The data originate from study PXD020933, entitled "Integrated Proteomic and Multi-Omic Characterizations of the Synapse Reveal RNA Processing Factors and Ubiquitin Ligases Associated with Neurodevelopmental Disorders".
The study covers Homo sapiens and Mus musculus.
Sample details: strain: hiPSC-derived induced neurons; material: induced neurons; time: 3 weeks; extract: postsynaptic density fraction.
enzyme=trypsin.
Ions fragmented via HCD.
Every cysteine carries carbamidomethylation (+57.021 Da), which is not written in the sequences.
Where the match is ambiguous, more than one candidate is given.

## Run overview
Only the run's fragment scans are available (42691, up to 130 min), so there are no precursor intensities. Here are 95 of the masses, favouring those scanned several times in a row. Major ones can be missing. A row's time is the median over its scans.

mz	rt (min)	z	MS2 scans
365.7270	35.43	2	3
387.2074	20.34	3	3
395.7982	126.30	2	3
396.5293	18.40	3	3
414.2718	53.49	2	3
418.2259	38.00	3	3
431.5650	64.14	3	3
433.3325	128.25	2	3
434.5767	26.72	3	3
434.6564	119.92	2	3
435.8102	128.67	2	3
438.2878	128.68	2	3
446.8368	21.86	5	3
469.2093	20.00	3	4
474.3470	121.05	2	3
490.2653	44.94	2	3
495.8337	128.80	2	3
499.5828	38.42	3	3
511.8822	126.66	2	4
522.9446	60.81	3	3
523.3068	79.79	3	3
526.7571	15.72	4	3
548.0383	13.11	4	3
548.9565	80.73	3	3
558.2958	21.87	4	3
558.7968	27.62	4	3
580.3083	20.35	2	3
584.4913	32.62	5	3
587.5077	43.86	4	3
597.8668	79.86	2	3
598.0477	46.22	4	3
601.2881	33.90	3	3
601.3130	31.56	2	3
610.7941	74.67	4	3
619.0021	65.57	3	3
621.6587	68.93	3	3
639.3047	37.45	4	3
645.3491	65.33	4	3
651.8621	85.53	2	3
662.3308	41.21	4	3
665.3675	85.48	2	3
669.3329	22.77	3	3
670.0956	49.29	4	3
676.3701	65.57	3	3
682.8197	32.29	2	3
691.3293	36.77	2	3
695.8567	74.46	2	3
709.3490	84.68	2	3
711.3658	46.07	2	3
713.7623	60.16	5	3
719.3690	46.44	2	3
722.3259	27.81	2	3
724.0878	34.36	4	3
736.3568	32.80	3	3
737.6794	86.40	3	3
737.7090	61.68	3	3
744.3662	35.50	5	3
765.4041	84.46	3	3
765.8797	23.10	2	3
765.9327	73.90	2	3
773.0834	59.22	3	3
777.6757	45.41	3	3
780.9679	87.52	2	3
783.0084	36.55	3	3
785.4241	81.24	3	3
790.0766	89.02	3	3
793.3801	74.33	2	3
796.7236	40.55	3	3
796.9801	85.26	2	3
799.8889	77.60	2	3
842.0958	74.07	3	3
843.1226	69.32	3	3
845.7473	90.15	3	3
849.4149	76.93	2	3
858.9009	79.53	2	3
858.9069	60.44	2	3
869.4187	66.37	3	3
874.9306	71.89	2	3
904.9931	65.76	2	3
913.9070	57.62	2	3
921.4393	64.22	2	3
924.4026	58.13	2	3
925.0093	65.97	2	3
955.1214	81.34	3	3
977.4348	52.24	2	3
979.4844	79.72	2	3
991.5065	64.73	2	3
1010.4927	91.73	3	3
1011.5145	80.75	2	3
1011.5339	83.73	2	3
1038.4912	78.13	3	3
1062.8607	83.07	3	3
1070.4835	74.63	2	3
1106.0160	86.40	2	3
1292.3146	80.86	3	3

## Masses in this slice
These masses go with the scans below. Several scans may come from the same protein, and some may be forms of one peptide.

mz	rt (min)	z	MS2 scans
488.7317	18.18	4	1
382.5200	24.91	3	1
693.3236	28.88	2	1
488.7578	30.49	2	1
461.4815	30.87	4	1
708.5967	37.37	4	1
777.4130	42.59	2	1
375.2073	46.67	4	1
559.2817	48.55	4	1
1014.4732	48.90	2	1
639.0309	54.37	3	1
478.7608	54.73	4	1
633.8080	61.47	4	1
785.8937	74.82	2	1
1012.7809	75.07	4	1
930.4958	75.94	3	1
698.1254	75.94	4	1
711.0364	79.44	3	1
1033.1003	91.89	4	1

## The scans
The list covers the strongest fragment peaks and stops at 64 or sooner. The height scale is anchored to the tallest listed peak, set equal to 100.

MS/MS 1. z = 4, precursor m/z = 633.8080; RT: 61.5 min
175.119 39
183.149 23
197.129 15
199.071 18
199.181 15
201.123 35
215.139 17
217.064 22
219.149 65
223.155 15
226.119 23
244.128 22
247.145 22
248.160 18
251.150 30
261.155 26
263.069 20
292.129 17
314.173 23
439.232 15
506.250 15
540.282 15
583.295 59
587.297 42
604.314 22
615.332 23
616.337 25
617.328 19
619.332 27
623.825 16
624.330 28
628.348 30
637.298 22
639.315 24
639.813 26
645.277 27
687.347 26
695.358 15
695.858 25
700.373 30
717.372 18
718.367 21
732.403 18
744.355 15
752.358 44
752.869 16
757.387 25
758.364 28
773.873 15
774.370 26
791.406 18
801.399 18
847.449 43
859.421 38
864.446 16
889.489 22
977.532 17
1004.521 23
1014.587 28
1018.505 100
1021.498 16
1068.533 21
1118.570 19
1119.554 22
ID: M(+15.99)DPLNNINVDKDKPYLYCFR selected as M+1 0.75
Ion assignments: y1 at 175.119, y4 at 645.277, y5 at 758.364, y10^2+ at 695.358, y11^2+ at 752.869, y13^2+ at 859.421, b2 at 263.069, y11-17^2+ at 744.355, y16-17^2+ at 1021.498, b2-64 at 199.071, b6-64 at 637.298, y10^2+ 13C at 695.858

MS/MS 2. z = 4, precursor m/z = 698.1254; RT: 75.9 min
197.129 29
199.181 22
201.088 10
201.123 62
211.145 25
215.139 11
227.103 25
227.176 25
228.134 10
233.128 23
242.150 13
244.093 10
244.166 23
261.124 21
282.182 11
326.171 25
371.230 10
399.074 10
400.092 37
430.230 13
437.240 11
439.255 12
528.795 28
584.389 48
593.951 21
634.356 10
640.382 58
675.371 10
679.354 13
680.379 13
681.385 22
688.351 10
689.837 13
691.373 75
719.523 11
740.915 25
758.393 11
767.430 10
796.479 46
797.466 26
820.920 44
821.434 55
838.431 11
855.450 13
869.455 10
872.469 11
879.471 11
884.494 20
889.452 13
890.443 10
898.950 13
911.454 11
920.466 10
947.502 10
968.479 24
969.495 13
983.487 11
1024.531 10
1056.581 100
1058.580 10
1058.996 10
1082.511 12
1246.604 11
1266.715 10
ID: SLVAAPVEIAECGPEPIPYPDPALKR 0.90
Ion assignments: y5 at 584.389, y9 at 1056.581, y9^2+ at 528.795, y11 at 1266.715, b2 at 201.123, b4 at 371.230, b8 at 767.430, y16-17^2+ at 911.454, b3-18 at 282.182, VAA internal at 242.150, PVE internal at 326.171, PEPI internal at 437.240, PVEI internal at 439.255

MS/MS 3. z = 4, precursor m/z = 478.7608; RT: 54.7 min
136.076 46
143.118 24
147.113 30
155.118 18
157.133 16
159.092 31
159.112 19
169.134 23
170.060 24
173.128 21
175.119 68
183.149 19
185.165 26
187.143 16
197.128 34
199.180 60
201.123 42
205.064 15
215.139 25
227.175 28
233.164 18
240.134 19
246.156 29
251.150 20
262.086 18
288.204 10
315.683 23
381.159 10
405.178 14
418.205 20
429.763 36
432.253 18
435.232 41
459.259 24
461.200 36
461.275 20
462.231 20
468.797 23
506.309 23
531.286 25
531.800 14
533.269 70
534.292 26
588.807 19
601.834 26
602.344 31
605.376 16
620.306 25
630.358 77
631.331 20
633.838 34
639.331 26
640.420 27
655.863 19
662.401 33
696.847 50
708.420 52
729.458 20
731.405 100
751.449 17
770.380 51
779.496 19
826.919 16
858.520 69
ID: KFGEAIGM(+15.99)GFPVKVPYR 0.99
Ion assignments: y1 at 175.119, y3 at 435.232, y5 at 662.401, y7 at 858.520, y7^2+ at 429.763, y9^2+ at 531.800, y11^2+ at 633.838, b4 at 462.231, b5 at 533.269, y3-17 at 418.205, y11-64^2+ at 601.834, GM(+15.99)G internal at 262.086, FGEA internal at 405.178, immonium Y at 136.076

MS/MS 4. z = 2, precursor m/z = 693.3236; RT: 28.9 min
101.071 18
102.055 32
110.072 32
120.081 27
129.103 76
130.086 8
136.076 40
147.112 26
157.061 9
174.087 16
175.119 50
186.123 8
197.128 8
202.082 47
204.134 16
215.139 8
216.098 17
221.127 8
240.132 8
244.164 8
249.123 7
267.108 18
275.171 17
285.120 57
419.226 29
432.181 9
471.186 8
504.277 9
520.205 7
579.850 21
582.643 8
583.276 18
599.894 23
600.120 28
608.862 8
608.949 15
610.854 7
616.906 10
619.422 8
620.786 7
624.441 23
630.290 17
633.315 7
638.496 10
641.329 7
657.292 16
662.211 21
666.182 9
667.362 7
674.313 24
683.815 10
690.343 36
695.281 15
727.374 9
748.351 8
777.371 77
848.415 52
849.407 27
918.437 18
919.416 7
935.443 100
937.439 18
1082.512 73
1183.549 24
ID: NSTFSASGETVER selected as M+1 0.99
Ion assignments: y1 at 175.119, y4 at 504.277, y5 at 633.315, y6 at 690.343, y7 at 777.371, y8 at 848.415, y9 at 935.443, y10 at 1082.512, y11 at 1183.549, b2 at 202.082, y11-18^2+ at 583.276, b3-18 at 285.120, b4-18 at 432.181, b5-17 at 520.205, a2 at 174.087, precursor-18^2+ at 683.815, ASG internal at 216.098, TF-28 internal at 221.127, TF internal at 249.123, immonium E at 102.055, immonium F at 120.081

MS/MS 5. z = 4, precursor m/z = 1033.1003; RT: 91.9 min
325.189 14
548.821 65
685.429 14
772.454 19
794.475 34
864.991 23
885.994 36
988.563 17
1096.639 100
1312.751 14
ID: LTQPQILPLVQGQSTVLPVHVLGPTVVSQPQVSPLTVQK selected as M+3 0.55
Ion assignments: y6 at 685.429, y7 at 772.454, y10 at 1096.639, y10^2+ at 548.821, b7 at 794.475, b3-18 at 325.189

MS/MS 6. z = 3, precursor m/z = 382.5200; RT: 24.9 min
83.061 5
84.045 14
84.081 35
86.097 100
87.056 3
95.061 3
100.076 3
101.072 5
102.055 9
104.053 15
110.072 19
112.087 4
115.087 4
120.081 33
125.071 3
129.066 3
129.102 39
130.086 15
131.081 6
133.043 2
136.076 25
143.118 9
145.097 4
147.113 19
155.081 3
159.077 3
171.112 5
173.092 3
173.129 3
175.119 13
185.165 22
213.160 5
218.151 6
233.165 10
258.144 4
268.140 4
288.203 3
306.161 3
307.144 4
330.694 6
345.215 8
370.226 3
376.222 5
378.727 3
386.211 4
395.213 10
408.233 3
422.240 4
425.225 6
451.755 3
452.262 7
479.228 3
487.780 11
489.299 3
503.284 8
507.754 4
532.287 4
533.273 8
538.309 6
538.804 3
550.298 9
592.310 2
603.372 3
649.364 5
ID: MCDHLISAAK 0.99
Ion assignments: y1 at 147.113, y2 at 218.151, y3^2+ at 145.097, y4 at 376.222, y5 at 489.299, y7^2+ at 370.226, y9^2+ at 507.754, y1-18 at 129.102, y1-17 at 130.086, immonium K-17 at 84.081, immonium L/I at 86.097, immonium M at 104.053, immonium H at 110.072, immonium C(cam) at 133.043

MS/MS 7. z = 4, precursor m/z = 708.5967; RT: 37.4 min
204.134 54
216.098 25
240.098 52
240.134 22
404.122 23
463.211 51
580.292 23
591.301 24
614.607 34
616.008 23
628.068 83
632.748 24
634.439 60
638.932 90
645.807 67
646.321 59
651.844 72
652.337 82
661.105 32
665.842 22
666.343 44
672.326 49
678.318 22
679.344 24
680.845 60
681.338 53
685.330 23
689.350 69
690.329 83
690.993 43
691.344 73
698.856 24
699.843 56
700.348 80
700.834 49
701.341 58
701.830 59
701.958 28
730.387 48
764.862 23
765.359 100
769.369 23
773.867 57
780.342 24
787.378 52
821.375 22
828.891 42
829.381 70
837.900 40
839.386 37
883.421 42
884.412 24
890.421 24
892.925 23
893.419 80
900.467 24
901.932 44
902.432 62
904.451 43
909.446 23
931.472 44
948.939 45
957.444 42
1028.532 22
ID: LKEAEESLQQQQQEQEEALKQCR selected as M+1 0.85
Ion assignments: y3 at 463.211, y4 at 591.301, y7 at 904.451, y10^2+ at 645.807, y12^2+ at 773.867, y13^2+ at 837.900, y14^2+ at 901.932, b6 at 700.348, b7 at 787.378, b8 at 900.467, b9 at 1028.532, y11-18^2+ at 700.834, y12-18^2+ at 764.862, y12-17^2+ at 765.359, y13-18^2+ at 828.891, y13-17^2+ at 829.381, y14-18^2+ at 892.925, y14-17^2+ at 893.419, y15-17^2+ at 957.444, b7-18 at 769.369, b15-18^2+ at 890.421, y11-18^2+ 13C at 701.341, y14^2+ 13C at 902.432

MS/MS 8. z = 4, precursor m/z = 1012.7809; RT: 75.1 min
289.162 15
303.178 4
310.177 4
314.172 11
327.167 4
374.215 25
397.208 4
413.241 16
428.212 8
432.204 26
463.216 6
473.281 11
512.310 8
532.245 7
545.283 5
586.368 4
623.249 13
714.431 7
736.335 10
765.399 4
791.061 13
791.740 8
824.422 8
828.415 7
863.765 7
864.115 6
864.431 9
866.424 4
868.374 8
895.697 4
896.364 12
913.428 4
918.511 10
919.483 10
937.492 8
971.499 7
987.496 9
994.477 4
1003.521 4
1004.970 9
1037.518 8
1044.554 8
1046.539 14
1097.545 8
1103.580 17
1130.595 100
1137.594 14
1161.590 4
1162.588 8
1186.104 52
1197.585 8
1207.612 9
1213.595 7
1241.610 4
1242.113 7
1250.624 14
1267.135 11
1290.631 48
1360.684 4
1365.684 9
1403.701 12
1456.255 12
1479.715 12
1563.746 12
ID: TVIPTQTPGLEPTTLQPTTVLESDGERPPKLEFADNR 0.60
Ion assignments: y2 at 289.162, y7 at 864.431, y9^2+ at 545.283, y21^2+ at 1186.104, y21^3+ at 791.061, y26^2+ at 1456.255, b5 at 512.310, b11 at 1137.594, y22-17^2+ at 1241.610, y22-17^2+ 13C at 1242.113

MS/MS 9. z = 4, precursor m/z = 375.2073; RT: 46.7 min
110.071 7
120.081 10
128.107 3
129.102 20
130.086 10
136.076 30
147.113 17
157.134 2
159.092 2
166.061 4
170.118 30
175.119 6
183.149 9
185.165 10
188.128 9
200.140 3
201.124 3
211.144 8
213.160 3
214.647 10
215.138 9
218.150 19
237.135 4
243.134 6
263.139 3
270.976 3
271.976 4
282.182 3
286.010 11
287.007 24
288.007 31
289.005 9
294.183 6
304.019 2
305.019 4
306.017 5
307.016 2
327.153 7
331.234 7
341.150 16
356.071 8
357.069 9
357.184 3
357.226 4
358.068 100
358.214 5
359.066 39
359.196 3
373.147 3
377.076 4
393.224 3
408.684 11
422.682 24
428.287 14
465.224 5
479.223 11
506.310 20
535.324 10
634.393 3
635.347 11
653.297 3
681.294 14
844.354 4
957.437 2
ID: VHCFHYLIPLAK 0.99
Ion assignments: y1 at 147.113, y2 at 218.150, y3 at 331.234, y4 at 428.287, y4^2+ at 214.647, b2 at 237.135, b5 at 681.294, b5^2+ at 341.150, b6 at 844.354, b6^2+ at 422.682, b7 at 957.437, b7^2+ at 479.223, y1-18 at 129.102, y1-17 at 130.086, y2-18 at 200.140, y2-17 at 201.124, a5 at 653.297, PLA internal at 282.182, immonium H at 110.071, immonium F at 120.081, immonium Y at 136.076

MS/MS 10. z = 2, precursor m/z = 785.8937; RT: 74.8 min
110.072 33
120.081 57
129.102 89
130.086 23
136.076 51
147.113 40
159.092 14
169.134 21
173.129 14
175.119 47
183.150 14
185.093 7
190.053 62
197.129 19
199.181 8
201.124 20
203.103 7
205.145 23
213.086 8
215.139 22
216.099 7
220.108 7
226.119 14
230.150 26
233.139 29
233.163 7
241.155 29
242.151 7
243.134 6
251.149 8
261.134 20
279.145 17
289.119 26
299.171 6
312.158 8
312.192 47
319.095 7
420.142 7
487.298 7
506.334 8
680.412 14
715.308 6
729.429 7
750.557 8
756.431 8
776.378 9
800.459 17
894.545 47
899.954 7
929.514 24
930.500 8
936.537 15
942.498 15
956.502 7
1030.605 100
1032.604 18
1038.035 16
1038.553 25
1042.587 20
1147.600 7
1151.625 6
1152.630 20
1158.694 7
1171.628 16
ID: (+42.01)-M(+15.99)ETSQETSLFLVK 0.90
Ion assignments: y1 at 147.113, y4 at 506.334, y8 at 936.537, y10 at 1151.625, b1 at 190.053, b2 at 319.095, b3 at 420.142, y1-18 at 129.102, y1-17 at 130.086, immonium F at 120.081

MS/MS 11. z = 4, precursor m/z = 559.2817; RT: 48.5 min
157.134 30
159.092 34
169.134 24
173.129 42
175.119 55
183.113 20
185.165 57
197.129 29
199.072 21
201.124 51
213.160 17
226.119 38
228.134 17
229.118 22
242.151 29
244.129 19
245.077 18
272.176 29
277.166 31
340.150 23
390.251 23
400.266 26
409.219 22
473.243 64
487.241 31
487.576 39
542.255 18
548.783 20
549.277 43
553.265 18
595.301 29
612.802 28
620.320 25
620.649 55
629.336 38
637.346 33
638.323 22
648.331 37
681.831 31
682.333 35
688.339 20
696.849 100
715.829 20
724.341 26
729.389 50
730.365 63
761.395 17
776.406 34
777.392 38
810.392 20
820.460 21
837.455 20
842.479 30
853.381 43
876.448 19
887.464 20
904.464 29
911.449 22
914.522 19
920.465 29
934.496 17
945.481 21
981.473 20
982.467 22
ID: EDLQLDKPASGVKEEWYAR 0.99
Ion assignments: y1 at 175.119, y3 at 409.219, y4 at 595.301, y5 at 724.341, y6 at 853.381, y7 at 981.473, y10^2+ at 612.802, y11^2+ at 648.331, y12^2+ at 696.849, b2 at 245.077, b10^2+ at 549.277, y12-17^2+ at 688.339, b3-18 at 340.150, SGV-18 internal at 226.119, SGV internal at 244.129, immonium W at 159.092

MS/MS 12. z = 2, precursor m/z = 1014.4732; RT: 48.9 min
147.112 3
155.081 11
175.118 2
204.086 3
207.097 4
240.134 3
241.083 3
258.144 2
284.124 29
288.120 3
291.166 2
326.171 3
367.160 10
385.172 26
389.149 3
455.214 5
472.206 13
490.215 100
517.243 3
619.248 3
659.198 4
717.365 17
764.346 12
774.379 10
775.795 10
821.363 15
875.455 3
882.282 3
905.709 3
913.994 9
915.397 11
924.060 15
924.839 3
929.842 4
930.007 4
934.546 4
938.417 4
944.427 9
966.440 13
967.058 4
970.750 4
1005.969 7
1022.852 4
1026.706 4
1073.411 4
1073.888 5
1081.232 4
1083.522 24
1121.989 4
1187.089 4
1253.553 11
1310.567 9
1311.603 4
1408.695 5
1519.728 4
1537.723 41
ID: LSKECVGPPDPDLEPGETS selected as M+1 0.90
Ion assignments: y2 at 207.097, y5 at 490.215, y6 at 619.248, y9 at 944.427, y12 at 1253.553, y13 at 1310.567, b6 at 717.365, b7 at 774.379, b10 at 1083.522, b13 at 1408.695, b14 at 1537.723, y5-18 at 472.206, b14-18 at 1519.728, GP internal at 155.081, KE-18 internal at 240.134, KE internal at 258.144, EPG internal at 284.124, GET internal at 288.120, PDL internal at 326.171, GPPD internal at 367.160, PGET internal at 385.172, ECV internal at 389.149, PDLE internal at 455.214, KECV internal at 517.243

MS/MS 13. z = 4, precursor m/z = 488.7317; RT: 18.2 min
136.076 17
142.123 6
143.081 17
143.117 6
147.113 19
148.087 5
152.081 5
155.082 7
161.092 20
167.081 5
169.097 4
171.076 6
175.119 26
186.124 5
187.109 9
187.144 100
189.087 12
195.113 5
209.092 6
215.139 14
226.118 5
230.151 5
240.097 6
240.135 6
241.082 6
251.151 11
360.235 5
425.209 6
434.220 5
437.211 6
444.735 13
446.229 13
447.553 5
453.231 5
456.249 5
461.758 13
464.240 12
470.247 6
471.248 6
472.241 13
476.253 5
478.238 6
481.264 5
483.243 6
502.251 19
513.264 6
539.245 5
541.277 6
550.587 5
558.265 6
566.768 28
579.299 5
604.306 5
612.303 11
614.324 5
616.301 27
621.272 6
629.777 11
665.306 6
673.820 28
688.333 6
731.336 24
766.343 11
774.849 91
ID: TLSTSDDVEDRENEKGR selected as M+1 0.99
Ion assignments: y1 at 175.119, y3 at 360.235, y7^2+ at 444.735, y8^2+ at 502.251, y9^2+ at 566.768, y10^2+ at 616.301, y11^2+ at 673.820, y12^2+ at 731.336, y13^2+ at 774.849, y14^3+ at 550.587, b2 at 215.139, y9-17^2+ at 558.265, y11-17^2+ at 665.306, y13-17^2+ at 766.343, b5-18 at 472.241, a2 at 187.144, ST-28 internal at 161.092, ST-18 internal at 171.076, KG internal at 186.124, ST internal at 189.087

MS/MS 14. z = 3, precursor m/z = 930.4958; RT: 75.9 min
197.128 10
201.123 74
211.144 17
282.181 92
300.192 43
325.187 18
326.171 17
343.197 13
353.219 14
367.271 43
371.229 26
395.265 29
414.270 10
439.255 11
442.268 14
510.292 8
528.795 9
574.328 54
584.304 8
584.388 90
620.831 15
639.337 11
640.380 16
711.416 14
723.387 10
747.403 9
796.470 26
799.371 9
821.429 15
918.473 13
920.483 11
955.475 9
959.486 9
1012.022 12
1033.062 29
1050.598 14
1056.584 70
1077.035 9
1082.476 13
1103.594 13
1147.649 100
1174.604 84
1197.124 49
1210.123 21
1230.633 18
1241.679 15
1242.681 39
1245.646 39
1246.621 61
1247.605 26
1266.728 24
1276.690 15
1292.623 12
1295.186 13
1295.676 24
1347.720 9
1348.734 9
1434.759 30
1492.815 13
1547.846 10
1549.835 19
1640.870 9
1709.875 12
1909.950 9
The same neutral mass as scan 2, at another charge and at about the same time. Recurring here: scan 2's b2, b4, y5, y9, y9^2+ and y11.
ID: SLVAAPVEIAECGPEPIPYPDPALKR 0.99
Ion assignments: y5 at 584.388, y7 at 796.470, y9 at 1056.584, y9^2+ at 528.795, y11 at 1266.728, y13 at 1492.815, y14 at 1549.835, y15 at 1709.875, y17 at 1909.950, y17^2+ at 955.475, y18^2+ at 1012.022, y21^2+ at 1174.604, y22^2+ at 1210.123, y23^2+ at 1245.646, y24^2+ at 1295.186, b2 at 201.123, b3 at 300.192, b4 at 371.229, b5 at 442.268, b3-18 at 282.181, b4-18 at 353.219, a5 at 414.270, PV internal at 197.128, PI internal at 211.144, PVE internal at 326.171, PVEI internal at 439.255, PVEIA internal at 510.292, PVEIAE internal at 639.337

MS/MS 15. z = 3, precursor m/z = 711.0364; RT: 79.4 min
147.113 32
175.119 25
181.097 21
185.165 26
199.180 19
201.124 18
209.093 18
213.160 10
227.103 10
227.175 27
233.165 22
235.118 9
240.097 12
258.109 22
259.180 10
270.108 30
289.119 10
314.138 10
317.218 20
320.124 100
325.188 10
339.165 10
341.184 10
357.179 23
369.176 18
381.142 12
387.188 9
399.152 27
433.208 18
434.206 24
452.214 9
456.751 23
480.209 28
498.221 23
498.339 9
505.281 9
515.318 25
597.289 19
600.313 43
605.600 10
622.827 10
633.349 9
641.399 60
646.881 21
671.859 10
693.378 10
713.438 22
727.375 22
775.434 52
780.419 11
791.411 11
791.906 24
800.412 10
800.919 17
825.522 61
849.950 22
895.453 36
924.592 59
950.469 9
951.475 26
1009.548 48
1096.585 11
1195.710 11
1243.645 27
ID: DGFLVEQVFSPHPYPASLK 0.99
Ion assignments: y1 at 147.113, y5 at 515.318, y7 at 775.434, y8^2+ at 456.751, y9 at 1009.548, y9^2+ at 505.281, y10 at 1096.585, y11 at 1243.645, y12^2+ at 671.859, y14^2+ at 800.412, y15^2+ at 849.950, b3 at 320.124, b4 at 433.208, y4-17^2+ at 201.124, y13-17^2+ at 727.375, y14-18^2+ at 791.411, VEQ-18 internal at 339.165, VEQ internal at 357.179, y14^2+ 13C at 800.919

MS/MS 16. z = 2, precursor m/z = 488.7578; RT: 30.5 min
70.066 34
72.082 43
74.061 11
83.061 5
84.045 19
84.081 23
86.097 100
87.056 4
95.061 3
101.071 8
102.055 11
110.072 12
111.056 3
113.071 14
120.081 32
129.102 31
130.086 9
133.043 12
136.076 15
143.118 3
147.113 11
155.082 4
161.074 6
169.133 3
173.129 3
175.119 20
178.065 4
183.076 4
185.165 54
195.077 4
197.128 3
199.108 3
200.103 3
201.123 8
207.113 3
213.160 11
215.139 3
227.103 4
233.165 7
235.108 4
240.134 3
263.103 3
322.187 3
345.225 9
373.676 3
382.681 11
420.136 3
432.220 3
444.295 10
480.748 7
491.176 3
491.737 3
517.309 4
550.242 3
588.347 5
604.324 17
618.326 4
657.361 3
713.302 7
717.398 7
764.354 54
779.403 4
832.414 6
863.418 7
ID: LVCCVAVR 0.99
Ion assignments: y1 at 175.119, y3 at 345.225, y4 at 444.295, y5 at 604.324, y6 at 764.354, y6^2+ at 382.681, y7 at 863.418, y7^2+ at 432.220, b2 at 213.160, a2 at 185.165, VCC internal at 420.136, CCVA internal at 491.176, immonium V at 72.082, immonium L/I at 86.097, immonium C(cam) at 133.043

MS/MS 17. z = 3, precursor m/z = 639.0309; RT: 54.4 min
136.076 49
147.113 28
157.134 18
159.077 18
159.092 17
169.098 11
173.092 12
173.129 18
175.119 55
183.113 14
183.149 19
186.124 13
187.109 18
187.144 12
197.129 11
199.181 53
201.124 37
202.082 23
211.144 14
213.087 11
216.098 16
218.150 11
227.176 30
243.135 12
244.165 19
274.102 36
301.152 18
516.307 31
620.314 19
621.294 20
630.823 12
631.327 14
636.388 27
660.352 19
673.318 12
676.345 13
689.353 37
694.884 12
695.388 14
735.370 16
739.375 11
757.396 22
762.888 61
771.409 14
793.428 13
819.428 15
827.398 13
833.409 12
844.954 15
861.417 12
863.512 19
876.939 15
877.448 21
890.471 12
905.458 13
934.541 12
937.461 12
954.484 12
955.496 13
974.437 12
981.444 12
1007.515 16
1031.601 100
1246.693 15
ID: LLSNVAASQPANISVFKR 0.90
Ion assignments: y1 at 175.119, y5 at 636.388, y7 at 863.512, y8 at 934.541, y9 at 1031.601, y9^2+ at 516.307, y11 at 1246.693, y13^2+ at 694.884, y16^2+ at 844.954, b2 at 227.176, a2 at 199.181, SNV internal at 301.152, y13^2+ 13C at 695.388

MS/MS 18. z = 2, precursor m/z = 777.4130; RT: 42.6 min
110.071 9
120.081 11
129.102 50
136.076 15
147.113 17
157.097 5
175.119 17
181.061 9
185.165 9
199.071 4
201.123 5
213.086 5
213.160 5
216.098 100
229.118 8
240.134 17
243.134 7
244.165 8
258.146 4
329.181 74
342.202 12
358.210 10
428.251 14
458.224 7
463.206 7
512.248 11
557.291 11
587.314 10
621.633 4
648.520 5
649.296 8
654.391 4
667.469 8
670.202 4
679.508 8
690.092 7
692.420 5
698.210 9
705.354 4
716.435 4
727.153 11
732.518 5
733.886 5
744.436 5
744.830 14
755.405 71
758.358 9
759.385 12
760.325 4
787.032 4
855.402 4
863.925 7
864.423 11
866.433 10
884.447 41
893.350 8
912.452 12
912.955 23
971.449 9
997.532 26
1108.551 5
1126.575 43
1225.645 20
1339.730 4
ID: SQLVEIEPATQNPK 0.99
Ion assignments: y1 at 147.113, y2 at 244.165, y3 at 358.210, y5 at 587.314, y7 at 755.405, y8 at 884.447, y9 at 997.532, y10 at 1126.575, y11 at 1225.645, b2 at 216.098, b3 at 329.181, b4 at 428.251, b5 at 557.291, y1-18 at 129.102, y8-18 at 866.433, b2-17 at 199.071, LV-28 internal at 185.165, VE-28 internal at 201.123, LV internal at 213.160, VE internal at 229.118, EI internal at 243.134, LVE internal at 342.202, PATQN internal at 512.248

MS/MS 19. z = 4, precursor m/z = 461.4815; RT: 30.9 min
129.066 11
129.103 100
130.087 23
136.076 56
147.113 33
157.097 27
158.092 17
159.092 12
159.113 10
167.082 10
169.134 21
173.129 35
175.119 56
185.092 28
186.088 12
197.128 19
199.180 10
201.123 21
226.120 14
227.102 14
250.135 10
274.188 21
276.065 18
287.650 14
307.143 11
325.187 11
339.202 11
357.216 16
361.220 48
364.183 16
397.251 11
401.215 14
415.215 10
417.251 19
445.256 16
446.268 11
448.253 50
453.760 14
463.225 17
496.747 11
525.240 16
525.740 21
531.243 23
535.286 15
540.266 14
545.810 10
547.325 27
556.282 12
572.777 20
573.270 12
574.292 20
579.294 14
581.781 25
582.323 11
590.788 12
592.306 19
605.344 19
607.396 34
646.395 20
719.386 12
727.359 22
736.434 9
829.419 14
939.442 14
ID: KFLDTSHYSTAGSSSVR 0.99
Ion assignments: y1 at 175.119, y2 at 274.188, y3 at 361.220, y4 at 448.253, y5 at 535.286, y6 at 592.306, b7 at 829.419, b7^2+ at 415.215, b8^2+ at 496.747, b9^2+ at 540.266, b10^2+ at 590.788, y1-17 at 158.092, y6-18 at 574.292, y6-18^2+ at 287.650, b10-18^2+ at 581.781, immonium Y at 136.076
Further peaks fit a co-eluting peptide: DKLPQPVQPDPVSHCK [z=4] - y1 at 147.113, y2 at 307.143, b3 at 357.216, b5 at 582.323, y6 at 727.359, y8 at 939.442

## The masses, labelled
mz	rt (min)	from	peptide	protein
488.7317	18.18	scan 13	TLSTSDDVEDRENEKGR selected as M+1	EXOC4
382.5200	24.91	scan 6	MCDHLISAAK	NBEA
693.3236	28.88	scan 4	NSTFSASGETVER selected as M+1	WNK3
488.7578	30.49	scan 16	LVCCVAVR	NBEA
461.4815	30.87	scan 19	KFLDTSHYSTAGSSSVR	EXOC4
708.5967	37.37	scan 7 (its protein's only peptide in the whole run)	LKEAEESLQQQQQEQEEALKQCR selected as M+1	GRIPAP1 (rests on one peptide)
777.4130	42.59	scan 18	SQLVEIEPATQNPK	WNK3
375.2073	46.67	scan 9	VHCFHYLIPLAK	EXOC4
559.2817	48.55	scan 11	EDLQLDKPASGVKEEWYAR	GTF2I
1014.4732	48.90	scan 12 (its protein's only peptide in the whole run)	LSKECVGPPDPDLEPGETS selected as M+1	GRIPAP1 (rests on one peptide)
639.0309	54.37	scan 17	LLSNVAASQPANISVFKR	WNK3
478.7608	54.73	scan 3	KFGEAIGM(+15.99)GFPVKVPYR	GTF2I
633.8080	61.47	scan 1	M(+15.99)DPLNNINVDKDKPYLYCFR selected as M+1 (uncertain)	NBEA, if the peptide is right
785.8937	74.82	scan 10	(+42.01)-M(+15.99)ETSQETSLFLVK	MINAR1
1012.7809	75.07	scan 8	TVIPTQTPGLEPTTLQPTTVLESDGERPPKLEFADNR (uncertain)	WNK3, if the peptide is right
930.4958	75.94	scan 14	SLVAAPVEIAECGPEPIPYPDPALKR	NBEA
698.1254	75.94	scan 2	SLVAAPVEIAECGPEPIPYPDPALKR	NBEA
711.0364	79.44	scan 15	DGFLVEQVFSPHPYPASLK	MINAR1
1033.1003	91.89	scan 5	LTQPQILPLVQGQSTVLPVHVLGPTVVSQPQVSPLTVQK selected as M+3 (uncertain)	WNK3, if the peptide is right

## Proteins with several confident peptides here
- Scans 2, 6, 14 and 16: 3 peptides of Neurobeachin (NBEA, Q8NFP9). These scans cover residues 1474-1481, 1749-1774 and 2020-2029 of its 2946 residues. Scan 1 may belong here too.
- Scans 3 and 11: 2 peptides of General transcription factor II-I (GTF2I, P78347). These scans cover residues 444-462 and 879-895 of its 998 residues.
- Scans 4, 17 and 18: 3 peptides of Serine/threonine-protein kinase WNK3 (WNK3, Q9BYP7). These scans cover residues 43-55, 1185-1202 and 1378-1391 of its 1800 residues. Scans 5 and 8 may belong here too.
- Scans 7 and 12: 2 peptides of GRIP1-associated protein 1 (GRIPAP1, Q4V328). These scans cover residues 529-551 and 823-841 of its 841 residues.
- Scans 9, 13 and 19: 3 peptides of Exocyst complex component 4 (EXOC4, Q96A65). These scans cover residues 30-46, 240-256 and 784-795 of its 974 residues.
- Scans 10 and 15: 2 peptides of Major intrinsically disordered Notch2-binding receptor 1 (MINAR1, Q9UPX6). These scans cover residues 1-13 and 785-803 of its 916 residues.